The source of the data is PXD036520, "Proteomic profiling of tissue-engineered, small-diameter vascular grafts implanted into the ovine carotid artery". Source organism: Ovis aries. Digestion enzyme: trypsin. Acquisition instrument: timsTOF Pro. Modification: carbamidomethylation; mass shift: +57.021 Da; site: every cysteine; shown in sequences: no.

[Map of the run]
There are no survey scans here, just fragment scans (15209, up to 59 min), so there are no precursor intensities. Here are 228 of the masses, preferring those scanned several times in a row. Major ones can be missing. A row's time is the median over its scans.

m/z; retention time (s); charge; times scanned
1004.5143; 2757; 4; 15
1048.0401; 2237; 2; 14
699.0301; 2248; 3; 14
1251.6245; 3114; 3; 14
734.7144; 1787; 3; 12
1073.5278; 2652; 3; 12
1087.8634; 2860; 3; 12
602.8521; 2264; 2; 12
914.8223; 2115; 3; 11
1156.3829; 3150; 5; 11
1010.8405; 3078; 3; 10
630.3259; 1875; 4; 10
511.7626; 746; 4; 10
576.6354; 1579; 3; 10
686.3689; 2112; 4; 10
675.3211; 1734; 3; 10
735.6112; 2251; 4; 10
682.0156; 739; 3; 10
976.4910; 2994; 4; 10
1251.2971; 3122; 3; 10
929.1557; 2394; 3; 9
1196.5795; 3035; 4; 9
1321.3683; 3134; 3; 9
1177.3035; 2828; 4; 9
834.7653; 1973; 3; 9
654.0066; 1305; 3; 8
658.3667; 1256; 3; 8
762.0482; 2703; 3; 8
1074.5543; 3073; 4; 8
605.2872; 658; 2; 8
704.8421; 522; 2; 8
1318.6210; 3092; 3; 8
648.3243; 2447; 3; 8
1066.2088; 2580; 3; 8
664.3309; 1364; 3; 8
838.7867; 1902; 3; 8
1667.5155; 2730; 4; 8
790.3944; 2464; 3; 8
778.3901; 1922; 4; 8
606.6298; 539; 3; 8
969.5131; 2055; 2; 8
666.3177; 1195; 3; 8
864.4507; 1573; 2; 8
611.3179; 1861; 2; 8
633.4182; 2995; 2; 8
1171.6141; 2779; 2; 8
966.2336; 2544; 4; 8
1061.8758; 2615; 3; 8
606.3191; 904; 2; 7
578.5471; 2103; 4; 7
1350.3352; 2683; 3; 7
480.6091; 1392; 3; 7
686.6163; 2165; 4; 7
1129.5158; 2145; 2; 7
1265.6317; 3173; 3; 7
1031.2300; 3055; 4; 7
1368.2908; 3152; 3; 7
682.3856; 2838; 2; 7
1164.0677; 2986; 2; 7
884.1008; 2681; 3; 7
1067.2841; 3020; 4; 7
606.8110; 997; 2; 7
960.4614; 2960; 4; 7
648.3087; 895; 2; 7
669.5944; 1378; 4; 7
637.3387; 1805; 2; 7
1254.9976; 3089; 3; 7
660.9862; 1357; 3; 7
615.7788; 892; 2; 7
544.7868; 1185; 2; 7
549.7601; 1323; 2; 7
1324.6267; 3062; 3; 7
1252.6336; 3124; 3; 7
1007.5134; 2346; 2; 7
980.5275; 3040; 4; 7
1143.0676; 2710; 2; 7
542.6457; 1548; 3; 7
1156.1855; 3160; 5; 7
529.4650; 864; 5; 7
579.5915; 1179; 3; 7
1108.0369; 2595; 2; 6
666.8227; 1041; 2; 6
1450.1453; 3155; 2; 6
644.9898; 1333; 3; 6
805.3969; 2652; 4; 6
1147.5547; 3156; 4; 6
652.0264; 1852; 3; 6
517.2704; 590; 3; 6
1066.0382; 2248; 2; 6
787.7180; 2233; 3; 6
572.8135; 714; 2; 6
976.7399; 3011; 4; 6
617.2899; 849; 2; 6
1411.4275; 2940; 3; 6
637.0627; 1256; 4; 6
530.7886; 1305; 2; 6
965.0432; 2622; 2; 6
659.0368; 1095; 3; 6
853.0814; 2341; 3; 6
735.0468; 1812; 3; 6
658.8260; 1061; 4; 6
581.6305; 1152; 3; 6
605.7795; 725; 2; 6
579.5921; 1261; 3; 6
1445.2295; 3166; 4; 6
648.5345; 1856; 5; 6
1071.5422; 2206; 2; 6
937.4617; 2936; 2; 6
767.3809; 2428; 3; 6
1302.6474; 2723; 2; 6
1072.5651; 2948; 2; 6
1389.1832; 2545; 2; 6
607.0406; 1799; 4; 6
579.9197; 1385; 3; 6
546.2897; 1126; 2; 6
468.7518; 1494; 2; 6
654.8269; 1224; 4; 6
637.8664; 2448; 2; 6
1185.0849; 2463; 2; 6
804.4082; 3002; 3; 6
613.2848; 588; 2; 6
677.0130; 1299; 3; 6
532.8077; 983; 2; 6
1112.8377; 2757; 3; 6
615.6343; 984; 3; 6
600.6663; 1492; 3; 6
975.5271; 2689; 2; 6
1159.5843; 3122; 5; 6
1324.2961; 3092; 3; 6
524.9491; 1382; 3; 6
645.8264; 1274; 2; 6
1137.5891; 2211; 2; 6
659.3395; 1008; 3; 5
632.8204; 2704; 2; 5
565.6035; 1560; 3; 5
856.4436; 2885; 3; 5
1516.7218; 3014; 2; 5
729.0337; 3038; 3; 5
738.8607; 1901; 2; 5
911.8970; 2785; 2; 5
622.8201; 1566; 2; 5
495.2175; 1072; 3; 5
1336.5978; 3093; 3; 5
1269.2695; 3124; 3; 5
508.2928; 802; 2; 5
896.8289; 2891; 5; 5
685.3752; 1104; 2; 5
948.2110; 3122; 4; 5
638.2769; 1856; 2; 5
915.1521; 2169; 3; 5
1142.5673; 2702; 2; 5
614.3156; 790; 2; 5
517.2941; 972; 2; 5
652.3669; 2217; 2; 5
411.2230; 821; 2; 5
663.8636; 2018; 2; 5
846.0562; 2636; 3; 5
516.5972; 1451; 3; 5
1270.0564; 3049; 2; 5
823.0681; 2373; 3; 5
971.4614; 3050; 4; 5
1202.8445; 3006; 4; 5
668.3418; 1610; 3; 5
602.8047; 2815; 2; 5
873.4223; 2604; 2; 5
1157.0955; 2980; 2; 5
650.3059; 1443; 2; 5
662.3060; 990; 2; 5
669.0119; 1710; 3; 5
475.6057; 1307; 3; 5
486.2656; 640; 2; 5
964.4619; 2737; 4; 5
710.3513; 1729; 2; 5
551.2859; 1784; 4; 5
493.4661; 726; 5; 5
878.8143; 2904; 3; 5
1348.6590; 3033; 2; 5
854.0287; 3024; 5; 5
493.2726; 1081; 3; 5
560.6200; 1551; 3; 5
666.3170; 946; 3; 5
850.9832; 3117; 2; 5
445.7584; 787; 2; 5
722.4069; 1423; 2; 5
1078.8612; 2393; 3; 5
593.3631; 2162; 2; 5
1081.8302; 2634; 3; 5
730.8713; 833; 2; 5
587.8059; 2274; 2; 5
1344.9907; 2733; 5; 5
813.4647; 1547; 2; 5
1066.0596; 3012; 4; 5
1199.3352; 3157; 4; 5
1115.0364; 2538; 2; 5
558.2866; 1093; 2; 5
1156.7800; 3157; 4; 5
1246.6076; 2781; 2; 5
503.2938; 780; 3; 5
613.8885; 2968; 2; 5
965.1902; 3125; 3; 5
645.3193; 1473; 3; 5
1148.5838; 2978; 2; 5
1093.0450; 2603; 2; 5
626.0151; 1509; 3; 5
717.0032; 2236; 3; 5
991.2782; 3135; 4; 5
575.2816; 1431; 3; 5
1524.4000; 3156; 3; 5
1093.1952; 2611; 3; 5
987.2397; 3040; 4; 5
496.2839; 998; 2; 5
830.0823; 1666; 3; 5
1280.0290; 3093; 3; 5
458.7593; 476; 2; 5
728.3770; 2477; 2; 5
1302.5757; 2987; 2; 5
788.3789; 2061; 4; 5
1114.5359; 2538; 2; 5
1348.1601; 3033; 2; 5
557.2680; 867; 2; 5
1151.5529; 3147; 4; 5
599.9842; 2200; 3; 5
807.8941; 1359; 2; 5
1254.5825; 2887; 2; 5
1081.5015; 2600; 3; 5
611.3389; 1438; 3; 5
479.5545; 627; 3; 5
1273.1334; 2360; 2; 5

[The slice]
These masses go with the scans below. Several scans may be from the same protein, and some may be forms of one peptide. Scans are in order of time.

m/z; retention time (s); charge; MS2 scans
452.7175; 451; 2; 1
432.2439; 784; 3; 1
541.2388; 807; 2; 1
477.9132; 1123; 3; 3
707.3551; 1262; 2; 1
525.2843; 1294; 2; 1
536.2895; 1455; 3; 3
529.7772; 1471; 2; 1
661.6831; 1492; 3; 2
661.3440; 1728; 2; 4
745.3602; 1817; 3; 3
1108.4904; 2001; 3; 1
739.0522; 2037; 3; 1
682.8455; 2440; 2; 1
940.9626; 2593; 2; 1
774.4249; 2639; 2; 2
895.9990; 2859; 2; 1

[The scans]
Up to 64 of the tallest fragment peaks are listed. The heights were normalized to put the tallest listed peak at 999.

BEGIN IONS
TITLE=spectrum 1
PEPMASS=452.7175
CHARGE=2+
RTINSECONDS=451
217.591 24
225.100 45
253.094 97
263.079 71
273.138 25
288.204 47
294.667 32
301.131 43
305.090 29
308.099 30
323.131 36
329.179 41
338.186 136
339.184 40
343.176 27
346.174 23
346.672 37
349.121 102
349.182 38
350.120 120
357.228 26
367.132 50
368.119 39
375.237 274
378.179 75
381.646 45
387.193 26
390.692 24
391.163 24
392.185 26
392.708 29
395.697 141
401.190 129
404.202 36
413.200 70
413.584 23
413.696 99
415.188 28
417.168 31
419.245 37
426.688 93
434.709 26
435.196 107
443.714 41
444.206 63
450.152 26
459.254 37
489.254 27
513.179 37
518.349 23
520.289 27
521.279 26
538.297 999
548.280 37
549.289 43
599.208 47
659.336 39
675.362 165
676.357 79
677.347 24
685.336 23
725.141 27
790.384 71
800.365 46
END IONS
ID: NDHYSIR
How sure: 99%
Competing matches: none found
Protein: Palladin (JEQ12_009377, A0A836D5C4)
Peak labels: internal DH-CO (225.100); internal DH (253.094); internal HY-CO (273.138); y2 (288.204); internal HY (301.131); y5-H2O²⁺ (329.179); y5²⁺ (338.186); b3-H2O (349.121); y3-H2O (357.228); b3 (367.132); y3 (375.237); y6²⁺ (395.697); parent-H2O²⁺ (443.714); parent-NH3²⁺ (444.206); b4-NH3 (513.179); y4-H2O (520.289); y4-NH3 (521.279); y4 (538.297); y5 (675.362); y6 (790.384)

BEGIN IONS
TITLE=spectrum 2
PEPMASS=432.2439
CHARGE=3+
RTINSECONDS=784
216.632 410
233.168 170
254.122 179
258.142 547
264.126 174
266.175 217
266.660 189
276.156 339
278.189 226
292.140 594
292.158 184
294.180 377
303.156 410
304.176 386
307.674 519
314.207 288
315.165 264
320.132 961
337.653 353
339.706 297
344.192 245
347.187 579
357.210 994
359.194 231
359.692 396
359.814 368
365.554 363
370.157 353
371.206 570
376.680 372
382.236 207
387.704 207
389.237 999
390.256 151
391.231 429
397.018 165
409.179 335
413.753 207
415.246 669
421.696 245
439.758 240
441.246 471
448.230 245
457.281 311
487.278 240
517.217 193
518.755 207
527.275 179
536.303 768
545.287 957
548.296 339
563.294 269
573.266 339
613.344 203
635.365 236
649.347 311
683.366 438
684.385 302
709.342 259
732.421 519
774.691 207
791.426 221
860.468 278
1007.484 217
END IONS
ID: EAHKPPVFLEK
How sure: 99%
Competing matches: none found
Protein: Palladin (JEQ12_009377, A0A836D5C4)
Peak labels: y2-H2O (258.142); y2 (276.156); internal PPV (294.180); b3-H2O (320.132); internal PVF (344.192); b7-H2O²⁺ (371.206); y3 (389.237); y7²⁺ (415.246); internal PPVF (441.246); b4-H2O (448.230); internal PVFL (457.281); y4 (536.303); b5-H2O (545.287); b5 (563.294); y5 (635.365); y6 (732.421)

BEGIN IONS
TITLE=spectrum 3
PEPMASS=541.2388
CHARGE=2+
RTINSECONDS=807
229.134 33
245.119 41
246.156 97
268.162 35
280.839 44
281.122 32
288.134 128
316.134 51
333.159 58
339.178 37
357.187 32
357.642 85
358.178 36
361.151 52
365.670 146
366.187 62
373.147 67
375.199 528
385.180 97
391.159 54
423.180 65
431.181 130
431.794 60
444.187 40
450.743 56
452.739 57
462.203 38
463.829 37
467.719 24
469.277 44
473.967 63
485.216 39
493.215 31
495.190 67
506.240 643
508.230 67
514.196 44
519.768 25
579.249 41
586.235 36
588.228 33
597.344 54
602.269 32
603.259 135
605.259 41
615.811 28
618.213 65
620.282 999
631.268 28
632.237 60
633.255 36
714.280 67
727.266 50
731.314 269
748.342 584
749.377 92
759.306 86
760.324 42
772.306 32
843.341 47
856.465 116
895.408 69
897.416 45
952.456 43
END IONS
ID: EGFQNMEAR
How sure: 99%
Competing matches: none found
Protein: Stress induced phosphoprotein 1 (STIP1, A0AC11ELJ4)
Peak labels: y2 (246.156); y3-H2O (357.187); y6-H2O²⁺ (365.670); y3 (375.199); b4-H2O (444.187); b4 (462.203); y8-H2O²⁺ (467.719); y4 (506.240); y5-H2O (602.269); y5-NH3 (603.259); y5 (620.282); y6-NH3 (731.314); y6 (748.342); y7 (895.408)

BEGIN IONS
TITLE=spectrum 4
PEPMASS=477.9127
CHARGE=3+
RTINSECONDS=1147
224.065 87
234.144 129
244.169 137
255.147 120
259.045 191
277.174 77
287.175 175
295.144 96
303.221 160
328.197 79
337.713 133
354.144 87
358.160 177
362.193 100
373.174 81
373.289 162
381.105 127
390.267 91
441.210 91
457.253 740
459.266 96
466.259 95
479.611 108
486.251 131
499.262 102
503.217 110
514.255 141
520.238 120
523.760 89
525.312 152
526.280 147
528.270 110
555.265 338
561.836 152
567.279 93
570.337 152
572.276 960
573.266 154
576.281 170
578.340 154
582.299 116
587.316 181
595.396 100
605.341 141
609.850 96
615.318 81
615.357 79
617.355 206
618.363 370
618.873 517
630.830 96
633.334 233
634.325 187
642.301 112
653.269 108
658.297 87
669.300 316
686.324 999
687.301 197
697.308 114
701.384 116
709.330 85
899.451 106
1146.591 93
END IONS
ID: FKEDLLNN(+0.98)GQPR
How sure: 75%
Competing matches: none found
Protein: Palladin (JEQ12_009377, A0A836D5C4), if the peptide is right
Peak labels: y2-NH3 (255.147); internal EDL (358.160); internal KED (373.174); y4 (457.253); b4-NH3 (503.217); y9²⁺ (514.255); b4 (520.238); y5 (572.276); b5-H2O (615.318); b5 (633.334); y11-NH3²⁺ (634.325); y6-NH3 (669.300); y6 (686.324)

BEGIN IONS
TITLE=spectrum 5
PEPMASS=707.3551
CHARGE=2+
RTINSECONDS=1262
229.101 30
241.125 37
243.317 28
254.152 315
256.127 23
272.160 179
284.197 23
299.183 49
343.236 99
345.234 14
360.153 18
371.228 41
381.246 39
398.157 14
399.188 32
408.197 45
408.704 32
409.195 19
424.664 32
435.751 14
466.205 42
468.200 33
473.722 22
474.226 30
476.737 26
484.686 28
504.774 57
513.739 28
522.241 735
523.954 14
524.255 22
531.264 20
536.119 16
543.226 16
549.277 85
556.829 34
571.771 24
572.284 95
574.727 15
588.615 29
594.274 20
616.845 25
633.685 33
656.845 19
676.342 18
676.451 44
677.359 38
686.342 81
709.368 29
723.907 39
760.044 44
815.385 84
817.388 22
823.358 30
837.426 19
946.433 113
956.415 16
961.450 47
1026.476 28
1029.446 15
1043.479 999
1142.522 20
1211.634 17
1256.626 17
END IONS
ID: ASLVPMEHCITR
How sure: 99%
Competing matches: none found
Protein: SPARC-like protein 1 (JEQ12_017591, A0A836D286)
Peak labels: internal PM (229.101); b3-H2O (254.152); b3 (272.160); a4 (343.236); b4 (371.228); y6-H2O²⁺ (399.188); y6²⁺ (408.197); y7²⁺ (473.722); y8²⁺ (522.241); y4-H2O (531.264); y4 (549.277); y9²⁺ (571.771); y5 (686.342); y6 (815.385); y7 (946.433); y8 (1043.479); y9 (1142.522)

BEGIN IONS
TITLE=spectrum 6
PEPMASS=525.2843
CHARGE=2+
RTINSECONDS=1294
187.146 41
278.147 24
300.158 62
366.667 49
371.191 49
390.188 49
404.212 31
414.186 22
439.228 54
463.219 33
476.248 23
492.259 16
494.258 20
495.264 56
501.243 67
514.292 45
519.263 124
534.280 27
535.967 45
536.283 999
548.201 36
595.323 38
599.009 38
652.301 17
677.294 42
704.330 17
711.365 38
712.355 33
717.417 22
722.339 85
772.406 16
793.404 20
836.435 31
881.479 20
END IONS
ID: TLLADPTYR
How sure: 85%
Competing matches: none found
Protein: Stress induced phosphoprotein 1 (STIP1, A0AC11ELJ4)
Peak labels: a2 (187.146); y3 (439.228); b5 (514.292); y4-NH3 (519.263); y4 (536.283); y6-H2O (704.330); y6 (722.339)

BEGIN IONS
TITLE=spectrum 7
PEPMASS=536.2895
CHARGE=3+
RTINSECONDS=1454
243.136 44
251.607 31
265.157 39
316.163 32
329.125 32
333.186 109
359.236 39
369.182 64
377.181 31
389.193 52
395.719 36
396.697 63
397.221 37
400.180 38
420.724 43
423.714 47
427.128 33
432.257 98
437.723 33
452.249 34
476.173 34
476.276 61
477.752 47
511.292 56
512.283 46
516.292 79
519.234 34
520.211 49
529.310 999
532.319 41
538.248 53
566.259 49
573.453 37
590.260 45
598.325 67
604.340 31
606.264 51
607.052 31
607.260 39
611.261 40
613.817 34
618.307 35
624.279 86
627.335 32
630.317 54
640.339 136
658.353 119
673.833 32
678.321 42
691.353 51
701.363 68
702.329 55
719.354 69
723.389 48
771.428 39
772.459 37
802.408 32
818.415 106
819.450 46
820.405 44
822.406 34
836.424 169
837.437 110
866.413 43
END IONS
ID: ENGVHSLVIEPVSAR
How sure: 99%
Competing matches: none found
Protein: Palladin (JEQ12_009377, A0A836D5C4)
Peak labels: y5²⁺ (265.157); y3-NH3 (316.163); y3 (333.186); b7²⁺ (369.182); b4 (400.180); y4 (432.257); y5-H2O (511.292); y5-NH3 (512.283); b5-H2O (519.234); b5-NH3 (520.211); y5 (529.310); y11²⁺ (604.340); b6-H2O (606.264); b6 (624.279); y6-H2O (640.339); y6 (658.353); b7-H2O (719.354); y7 (771.428); b8-H2O (818.415); b8 (836.424)

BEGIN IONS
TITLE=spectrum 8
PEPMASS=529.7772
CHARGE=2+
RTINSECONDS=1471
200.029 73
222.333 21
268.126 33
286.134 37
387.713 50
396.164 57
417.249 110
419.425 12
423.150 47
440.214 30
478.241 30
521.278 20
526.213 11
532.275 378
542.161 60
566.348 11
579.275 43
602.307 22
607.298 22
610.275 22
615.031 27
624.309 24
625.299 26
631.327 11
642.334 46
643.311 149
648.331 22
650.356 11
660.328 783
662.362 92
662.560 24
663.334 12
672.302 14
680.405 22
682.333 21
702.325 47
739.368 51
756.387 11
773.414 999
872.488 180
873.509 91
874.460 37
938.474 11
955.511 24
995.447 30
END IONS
ID: DAVIQDLER
How sure: 99%
Competing matches: none found
Protein: Palladin (JEQ12_009377, A0A836D5C4)
Peak labels: b3-H2O (268.126); b3 (286.134); y3 (417.249); y4 (532.275); b6-H2O (624.309); y5-NH3 (643.311); y5 (660.328); y6-NH3 (756.387); y6 (773.414); y7 (872.488)

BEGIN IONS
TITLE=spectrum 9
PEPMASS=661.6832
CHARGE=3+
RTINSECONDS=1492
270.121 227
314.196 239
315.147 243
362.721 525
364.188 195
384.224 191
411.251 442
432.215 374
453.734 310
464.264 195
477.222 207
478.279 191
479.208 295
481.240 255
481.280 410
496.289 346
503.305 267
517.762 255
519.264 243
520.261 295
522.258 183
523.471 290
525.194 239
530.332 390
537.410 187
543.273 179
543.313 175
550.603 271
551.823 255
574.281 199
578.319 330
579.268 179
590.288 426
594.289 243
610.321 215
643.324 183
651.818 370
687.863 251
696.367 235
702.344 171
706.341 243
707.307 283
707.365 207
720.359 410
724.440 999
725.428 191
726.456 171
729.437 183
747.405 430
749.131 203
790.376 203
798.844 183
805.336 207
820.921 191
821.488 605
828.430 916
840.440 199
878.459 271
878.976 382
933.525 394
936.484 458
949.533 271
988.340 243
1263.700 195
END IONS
ID: LDVYTQWQQPPPSAKPK
How sure: 99%
Competing matches: none found
Protein: Palladin (JEQ12_009377, A0A836D5C4)
Peak labels: y6²⁺ (314.196); y7²⁺ (362.721); internal VYT (364.188); internal PSAK (384.224); y8²⁺ (411.251); internal PPSAK (481.280); y5 (530.332); b5-H2O (574.281); y12-NH3²⁺ (687.863); y12²⁺ (696.367); b6-H2O (702.344); b6 (720.359); y7 (724.440); y8 (821.488); y14²⁺ (828.430); y9 (949.533); y11 (1263.700)

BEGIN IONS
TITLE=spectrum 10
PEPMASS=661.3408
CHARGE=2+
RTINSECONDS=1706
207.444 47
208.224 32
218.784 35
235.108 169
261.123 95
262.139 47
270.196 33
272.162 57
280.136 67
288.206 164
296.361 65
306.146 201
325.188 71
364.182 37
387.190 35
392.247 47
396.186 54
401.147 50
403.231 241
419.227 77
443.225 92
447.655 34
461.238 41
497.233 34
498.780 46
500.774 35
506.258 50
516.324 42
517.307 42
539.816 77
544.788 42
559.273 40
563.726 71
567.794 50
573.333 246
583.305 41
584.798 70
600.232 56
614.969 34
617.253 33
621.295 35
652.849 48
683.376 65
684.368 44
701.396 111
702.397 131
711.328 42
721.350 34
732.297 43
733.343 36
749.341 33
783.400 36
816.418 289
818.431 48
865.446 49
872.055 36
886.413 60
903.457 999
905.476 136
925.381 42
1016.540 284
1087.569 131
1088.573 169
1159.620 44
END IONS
ID: YAALSDQGLDIR
How sure: 99%
Competing matches: none found
Protein: Palladin (JEQ12_009377, A0A836D5C4)
Peak labels: b2 (235.108); y2-H2O (270.196); internal ALS (272.162); y2 (288.206); b3 (306.146); internal ALSD (387.190); y3 (403.231); b4 (419.227); y8-H2O²⁺ (443.225); b5 (506.258); y4 (516.324); y5 (573.333); b6 (621.295); y6-H2O (683.376); y6-NH3 (684.368); y6 (701.396); a7 (721.350); b7 (749.341); y7 (816.418); y8-NH3 (886.413); y8 (903.457); y9 (1016.540); y10 (1087.569); y10 iso1 (1088.573)

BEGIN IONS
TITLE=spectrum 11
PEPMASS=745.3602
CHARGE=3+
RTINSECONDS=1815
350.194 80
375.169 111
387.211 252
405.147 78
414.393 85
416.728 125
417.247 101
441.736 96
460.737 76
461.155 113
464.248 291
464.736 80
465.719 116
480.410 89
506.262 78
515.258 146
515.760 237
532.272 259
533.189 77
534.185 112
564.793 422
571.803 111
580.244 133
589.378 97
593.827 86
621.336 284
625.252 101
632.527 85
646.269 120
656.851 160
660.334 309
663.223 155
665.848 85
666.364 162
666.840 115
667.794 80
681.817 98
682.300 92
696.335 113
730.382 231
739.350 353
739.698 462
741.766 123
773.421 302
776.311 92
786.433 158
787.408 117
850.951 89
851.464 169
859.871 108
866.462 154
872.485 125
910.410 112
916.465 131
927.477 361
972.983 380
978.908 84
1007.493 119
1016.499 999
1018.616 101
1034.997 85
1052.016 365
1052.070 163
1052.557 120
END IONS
Against scan 8, this peptide measures about 1175.52 Da heavier. Shared peaks include that scan's y3, y4, y5, y6 and y7.
ID: MASDEEIQGSKDAVIQDLER
How sure: 99%
Competing matches: none found
Protein: Palladin (JEQ12_009377, A0A836D5C4)
Peak labels: y6²⁺ (387.211); b4 (405.147); y3 (417.247); internal SDEE (461.155); y4 (532.272); b5 (534.185); b11-NH3²⁺ (580.244); y10²⁺ (593.827); b12²⁺ (646.269); y12-H2O²⁺ (656.851); y5 (660.334); b6 (663.223); y12²⁺ (665.848); parent-H2O³⁺ (739.350); y6 (773.421); b7 (776.311); y14²⁺ (786.433); y15²⁺ (850.951); y7 (872.485); y17²⁺ (972.983); y18-H2O²⁺ (1007.493); y18²⁺ (1016.499); y19²⁺ (1052.016)

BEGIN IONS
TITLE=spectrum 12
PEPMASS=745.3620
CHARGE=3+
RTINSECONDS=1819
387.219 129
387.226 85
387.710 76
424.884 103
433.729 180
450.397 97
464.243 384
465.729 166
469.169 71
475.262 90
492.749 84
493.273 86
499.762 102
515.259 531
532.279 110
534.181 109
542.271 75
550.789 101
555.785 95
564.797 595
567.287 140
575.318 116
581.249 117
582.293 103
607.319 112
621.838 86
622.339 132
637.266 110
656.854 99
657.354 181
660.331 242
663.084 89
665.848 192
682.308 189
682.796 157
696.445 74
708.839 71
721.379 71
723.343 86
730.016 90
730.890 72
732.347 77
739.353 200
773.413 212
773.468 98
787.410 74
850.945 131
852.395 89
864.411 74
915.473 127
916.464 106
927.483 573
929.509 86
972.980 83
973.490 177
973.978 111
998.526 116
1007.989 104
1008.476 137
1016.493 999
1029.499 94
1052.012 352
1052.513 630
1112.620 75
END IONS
The same precursor as scan 11 and at about the same time. Shared peaks include scan 11's y5, y6, y6²⁺, y12²⁺, y15²⁺, y17²⁺, y18²⁺ and y19²⁺.
ID: MASDEEIQGSKDAVIQDLER
How sure: 90%
Competing matches: none found
Protein: Palladin (JEQ12_009377, A0A836D5C4)
Peak labels: y6²⁺ (387.219); y4 (532.279); b5 (534.181); b12-H2O²⁺ (637.266); y12-H2O²⁺ (656.854); y5 (660.331); y12²⁺ (665.848); y13-NH3²⁺ (721.379); parent-H2O³⁺ (739.353); y6 (773.413); y15²⁺ (850.945); y16²⁺ (915.473); y17²⁺ (972.980); y18-NH3²⁺ (1007.989); y18²⁺ (1016.493); y19²⁺ (1052.012); y19²⁺ iso1 (1052.513)

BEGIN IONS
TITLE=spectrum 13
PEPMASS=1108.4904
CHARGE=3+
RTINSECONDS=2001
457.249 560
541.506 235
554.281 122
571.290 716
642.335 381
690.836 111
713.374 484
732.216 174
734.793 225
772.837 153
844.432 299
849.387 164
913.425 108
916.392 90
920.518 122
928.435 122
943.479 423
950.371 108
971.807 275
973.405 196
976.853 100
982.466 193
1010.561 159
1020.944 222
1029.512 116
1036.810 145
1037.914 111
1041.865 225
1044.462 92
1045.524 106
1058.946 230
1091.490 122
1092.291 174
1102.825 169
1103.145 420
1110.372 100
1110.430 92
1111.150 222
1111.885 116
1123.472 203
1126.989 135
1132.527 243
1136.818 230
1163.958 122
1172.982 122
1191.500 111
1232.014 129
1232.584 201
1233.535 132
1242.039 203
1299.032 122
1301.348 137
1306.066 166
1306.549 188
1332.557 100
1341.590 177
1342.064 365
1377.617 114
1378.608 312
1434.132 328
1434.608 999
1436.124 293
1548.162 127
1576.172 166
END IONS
ID: SDPSGTCSLHTAASTLEDDGNYTVMAANPQGR
How sure: 60%
Competing matches: none found
Protein: Palladin (JEQ12_009377, A0A836D5C4), if the peptide is right
Peak labels: y4 (457.249); y5-NH3 (554.281); y5 (571.290); y6 (642.335); y7 (713.374); b17-H2O²⁺ (849.387); y9 (943.479); b19²⁺ (973.405); b21²⁺ (1058.946); parent-NH3³⁺ (1102.825); y22-H2O²⁺ (1132.527); b24-NH3²⁺ (1232.014); b25²⁺ (1306.066); b26-H2O²⁺ (1332.557); b26²⁺ (1341.590); b28²⁺ (1434.132)

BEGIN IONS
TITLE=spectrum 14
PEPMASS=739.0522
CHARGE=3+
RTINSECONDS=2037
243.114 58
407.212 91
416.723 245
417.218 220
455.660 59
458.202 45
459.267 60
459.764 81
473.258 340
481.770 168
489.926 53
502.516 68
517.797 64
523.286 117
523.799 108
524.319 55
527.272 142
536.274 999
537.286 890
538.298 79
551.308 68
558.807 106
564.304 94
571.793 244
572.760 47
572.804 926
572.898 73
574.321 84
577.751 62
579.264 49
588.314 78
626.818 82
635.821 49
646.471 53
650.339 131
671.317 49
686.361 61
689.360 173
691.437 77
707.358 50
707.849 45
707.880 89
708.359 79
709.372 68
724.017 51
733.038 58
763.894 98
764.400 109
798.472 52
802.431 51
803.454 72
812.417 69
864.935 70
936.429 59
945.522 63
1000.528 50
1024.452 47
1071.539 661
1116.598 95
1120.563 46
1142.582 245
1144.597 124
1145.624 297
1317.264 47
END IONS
ID: FFRPHFLQAPGDLTVQEGR
How sure: 90%
Competing matches: none found
Protein: Palladin (JEQ12_009377, A0A836D5C4)
Peak labels: b6²⁺ (416.723); b7²⁺ (473.258); y10-H2O²⁺ (527.272); y10²⁺ (536.274); b8²⁺ (537.286); y11²⁺ (571.793); b9²⁺ (572.804); y5 (588.314); y12-H2O²⁺ (626.818); y12²⁺ (635.821); y6 (689.360); b12²⁺ (707.358); parent-H2O³⁺ (733.038); b13²⁺ (763.894); b13²⁺ iso1 (764.400); y7 (802.431); b7 (945.522); y10 (1071.539); y11 (1142.582); b9 (1144.597)

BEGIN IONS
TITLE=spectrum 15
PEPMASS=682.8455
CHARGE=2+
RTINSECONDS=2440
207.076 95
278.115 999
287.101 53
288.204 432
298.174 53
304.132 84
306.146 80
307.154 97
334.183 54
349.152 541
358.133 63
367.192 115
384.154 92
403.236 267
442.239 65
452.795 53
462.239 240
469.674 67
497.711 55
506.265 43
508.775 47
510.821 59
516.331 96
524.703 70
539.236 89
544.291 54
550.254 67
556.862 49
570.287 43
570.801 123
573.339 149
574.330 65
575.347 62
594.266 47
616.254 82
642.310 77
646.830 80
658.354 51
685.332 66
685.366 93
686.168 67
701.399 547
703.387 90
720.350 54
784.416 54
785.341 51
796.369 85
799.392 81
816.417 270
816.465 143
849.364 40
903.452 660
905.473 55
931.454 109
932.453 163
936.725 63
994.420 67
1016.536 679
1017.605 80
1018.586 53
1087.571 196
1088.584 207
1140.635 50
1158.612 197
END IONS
Compared with scan 10, the neutral mass is about 43.01 Da heavier. Recurring here: that scan's y2, y3, y5, y6, y7, y8, y9 and y10. Moved by the same mass: scan 10's b2 to 278.115, b3 to 349.152, b4 to 462.239.
ID: (+43.01)-YAALSDQGLDIR
How sure: 90%
Competing matches: none found
Protein: Palladin (JEQ12_009377, A0A836D5C4)
Peak labels: b1 (207.076); b2 (278.115); y2 (288.204); b3 (349.152); y3 (403.236); b4 (462.239); y9²⁺ (508.775); y10²⁺ (544.291); y11-H2O²⁺ (570.801); y5 (573.339); y6 (701.399); y7-NH3 (799.392); y7 (816.417); b8 (849.364); y8 (903.452); y9 (1016.536); y10 (1087.571); y10 iso1 (1088.584); y11 (1158.612)

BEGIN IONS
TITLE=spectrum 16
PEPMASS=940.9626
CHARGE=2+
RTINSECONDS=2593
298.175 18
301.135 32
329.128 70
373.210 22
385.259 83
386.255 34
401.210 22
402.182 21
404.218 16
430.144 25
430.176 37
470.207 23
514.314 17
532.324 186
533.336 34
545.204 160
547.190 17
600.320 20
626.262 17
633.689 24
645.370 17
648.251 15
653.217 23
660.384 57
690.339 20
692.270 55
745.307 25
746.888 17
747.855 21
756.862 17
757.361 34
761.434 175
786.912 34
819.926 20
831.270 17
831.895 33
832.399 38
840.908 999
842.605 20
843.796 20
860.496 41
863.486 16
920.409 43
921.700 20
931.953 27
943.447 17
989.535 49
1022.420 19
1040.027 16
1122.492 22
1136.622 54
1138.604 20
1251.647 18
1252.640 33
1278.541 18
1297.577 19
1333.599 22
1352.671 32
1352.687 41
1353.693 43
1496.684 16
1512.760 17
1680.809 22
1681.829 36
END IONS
ID: SIPACTDFEVTQFPLR
How sure: 99%
Competing matches: none found
Protein: SPARC-like protein 1 (JEQ12_017591, A0A836D286)
Peak labels: b3 (298.175); internal PAC (329.128); y3 (385.259); internal PACT (430.176); y4-H2O (514.314); y4 (532.324); internal PACTD (545.204); y5 (660.384); internal PACTDF (692.270); b7 (745.307); y12-H2O²⁺ (747.855); y12²⁺ (756.862); y6 (761.434); y14-H2O²⁺ (831.895); y14-NH3²⁺ (832.399); y14²⁺ (840.908); y7 (860.496); parent-H2O²⁺ (931.953); y8 (989.535); y9 (1136.622); y10 (1251.647); y11 (1352.687); y11 iso1 (1353.693); b13 (1496.684); y14 (1680.809)

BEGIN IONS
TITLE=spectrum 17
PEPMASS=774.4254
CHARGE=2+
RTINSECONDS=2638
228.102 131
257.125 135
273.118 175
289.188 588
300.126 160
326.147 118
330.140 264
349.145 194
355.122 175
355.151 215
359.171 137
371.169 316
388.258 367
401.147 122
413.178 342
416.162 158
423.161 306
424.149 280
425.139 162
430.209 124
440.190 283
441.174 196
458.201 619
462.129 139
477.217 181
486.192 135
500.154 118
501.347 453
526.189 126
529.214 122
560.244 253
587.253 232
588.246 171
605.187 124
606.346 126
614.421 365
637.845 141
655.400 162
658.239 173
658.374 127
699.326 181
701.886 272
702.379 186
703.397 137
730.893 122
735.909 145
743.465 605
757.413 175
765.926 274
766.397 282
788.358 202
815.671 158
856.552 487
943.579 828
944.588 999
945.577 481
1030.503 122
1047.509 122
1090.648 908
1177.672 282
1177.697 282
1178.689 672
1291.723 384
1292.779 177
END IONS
ID: AGQNSFSLELLVAAK
How sure: 99%
Competing matches: none found
Protein: Palladin (JEQ12_009377, A0A836D5C4)
Peak labels: b3 (257.125); y3 (289.188); internal QNS (330.140); b4 (371.169); y4 (388.258); b5-H2O (440.190); b5-NH3 (441.174); b5 (458.201); y5 (501.347); b6-H2O (587.253); b6-NH3 (588.246); y6 (614.421); y12-NH3²⁺ (637.845); y13-NH3²⁺ (701.886); y7 (743.465); parent-NH3²⁺ (765.926); b8-NH3 (788.358); y8 (856.552); y9 (943.579); b10-NH3 (1030.503); b10 (1047.509); y10 (1090.648); y11 (1177.672); y12 (1291.723)

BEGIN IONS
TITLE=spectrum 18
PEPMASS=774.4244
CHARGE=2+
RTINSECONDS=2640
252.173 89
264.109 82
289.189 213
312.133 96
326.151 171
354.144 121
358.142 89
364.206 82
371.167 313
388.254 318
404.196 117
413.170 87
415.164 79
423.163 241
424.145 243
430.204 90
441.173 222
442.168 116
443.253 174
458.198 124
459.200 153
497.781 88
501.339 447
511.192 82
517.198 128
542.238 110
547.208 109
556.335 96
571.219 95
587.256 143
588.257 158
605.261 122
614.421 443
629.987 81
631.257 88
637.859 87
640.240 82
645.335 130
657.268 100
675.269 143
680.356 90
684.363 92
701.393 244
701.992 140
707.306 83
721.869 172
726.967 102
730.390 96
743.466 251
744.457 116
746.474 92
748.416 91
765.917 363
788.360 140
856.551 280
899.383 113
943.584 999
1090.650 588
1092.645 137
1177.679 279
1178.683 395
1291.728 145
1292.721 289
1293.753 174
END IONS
The same precursor as scan 17 and at about the same time. Shared peaks include that scan's y5, y6, y7, y8, y9, y10, y11 and y12.
ID: AGQNSFSLELLVAAK
How sure: 99%
Competing matches: none found
Protein: Palladin (JEQ12_009377, A0A836D5C4)
Peak labels: y3 (289.189); b4-NH3 (354.144); b4 (371.167); y4 (388.254); a5 (430.204); b5-NH3 (441.173); internal SLEL (443.253); b5 (458.198); y5 (501.339); b6-H2O (587.256); b6 (605.261); y6 (614.421); y12-NH3²⁺ (637.859); b7-NH3 (675.269); y13-H2O²⁺ (701.393); y14-NH3²⁺ (730.390); y7 (743.466); parent-NH3²⁺ (765.917); b8-NH3 (788.360); y8 (856.551); y9 (943.584); y10 (1090.650); y11 (1177.679); y11 iso1 (1178.683); y12 (1291.728)

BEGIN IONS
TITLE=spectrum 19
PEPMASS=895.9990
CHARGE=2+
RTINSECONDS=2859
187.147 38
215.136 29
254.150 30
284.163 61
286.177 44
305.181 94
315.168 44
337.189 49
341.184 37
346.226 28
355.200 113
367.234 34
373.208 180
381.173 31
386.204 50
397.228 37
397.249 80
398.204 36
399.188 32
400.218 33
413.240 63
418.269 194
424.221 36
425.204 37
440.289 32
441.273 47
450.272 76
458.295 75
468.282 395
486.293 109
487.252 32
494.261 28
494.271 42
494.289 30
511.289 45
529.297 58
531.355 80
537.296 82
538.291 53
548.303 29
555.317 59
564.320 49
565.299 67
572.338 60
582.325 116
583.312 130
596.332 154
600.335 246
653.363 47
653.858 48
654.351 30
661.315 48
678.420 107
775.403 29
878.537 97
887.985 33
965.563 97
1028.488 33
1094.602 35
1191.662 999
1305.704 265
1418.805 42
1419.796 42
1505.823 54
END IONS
ID: TLASLNPESSLFIIASK
How sure: 99%
Competing matches: none found
Protein: Glucose-6-phosphate isomerase (GPI, A0AC11BKA2)
Peak labels: a2 (187.147); b2 (215.136); b3 (286.177); y3 (305.181); internal SLN (315.168); b4-H2O (355.200); b4 (373.208); internal ASLN (386.204); y4 (418.269); a5 (458.295); b5-H2O (468.282); b5 (486.293); y5 (531.355); a6 (572.338); b6-H2O (582.325); b6-NH3 (583.312); y11²⁺ (596.332); b6 (600.335); y12²⁺ (653.363); internal PESSLF (661.315); y6 (678.420); y8 (878.537); y9 (965.563); y10 (1094.602); y11 (1191.662); y12 (1305.704); y13 (1418.805); y13 iso1 (1419.796); y14 (1505.823)

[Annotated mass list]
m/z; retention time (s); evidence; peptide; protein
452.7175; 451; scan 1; NDHYSIR; Palladin (A0A836D5C4)
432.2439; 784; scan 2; EAHKPPVFLEK; Palladin (A0A836D5C4)
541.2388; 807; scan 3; EGFQNMEAR; STIP1
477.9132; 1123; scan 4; FKEDLLNN(+0.98)GQPR (uncertain); Palladin (A0A836D5C4), if the peptide is right
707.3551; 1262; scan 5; ASLVPMEHCITR; SPARC-like protein 1 (A0A836D286)
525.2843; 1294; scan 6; TLLADPTYR; STIP1
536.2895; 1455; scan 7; ENGVHSLVIEPVSAR; Palladin (A0A836D5C4)
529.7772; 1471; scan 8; DAVIQDLER; Palladin (A0A836D5C4)
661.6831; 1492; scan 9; LDVYTQWQQPPPSAKPK; Palladin (A0A836D5C4)
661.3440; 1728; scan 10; YAALSDQGLDIR; Palladin (A0A836D5C4)
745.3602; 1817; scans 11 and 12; MASDEEIQGSKDAVIQDLER; Palladin (A0A836D5C4)
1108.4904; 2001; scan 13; SDPSGTCSLHTAASTLEDDGNYTVMAANPQGR (uncertain); Palladin (A0A836D5C4), if the peptide is right
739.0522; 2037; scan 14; FFRPHFLQAPGDLTVQEGR; Palladin (A0A836D5C4)
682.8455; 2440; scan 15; (+43.01)-YAALSDQGLDIR; Palladin (A0A836D5C4)
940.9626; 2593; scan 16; SIPACTDFEVTQFPLR; SPARC-like protein 1 (A0A836D286)
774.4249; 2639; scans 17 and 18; AGQNSFSLELLVAAK; Palladin (A0A836D5C4)
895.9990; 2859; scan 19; TLASLNPESSLFIIASK; GPI

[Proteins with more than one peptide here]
- Scans 1, 2, 7, 8, 9, 10, 11, 12, 14, 15, 17 and 18: 9 peptides of Palladin (JEQ12_009377, A0A836D5C4). These scans cover residues 542-561, 696-702, 783-801, 838-852, 865-890, 974-990 and 999-1010 of its 1034 residues. Scans 4 and 13 may belong here too.
- Scans 3 and 6: 2 peptides of Stress induced phosphoprotein 1 (STIP1, A0AC11ELJ4). These scans cover residues 166-174 and 201-209 of its 599 residues.
- Scans 5 and 16: 2 peptides of SPARC-like protein 1 (JEQ12_017591, A0A836D286). These scans cover residues 523-538 and 630-641 of its 676 residues.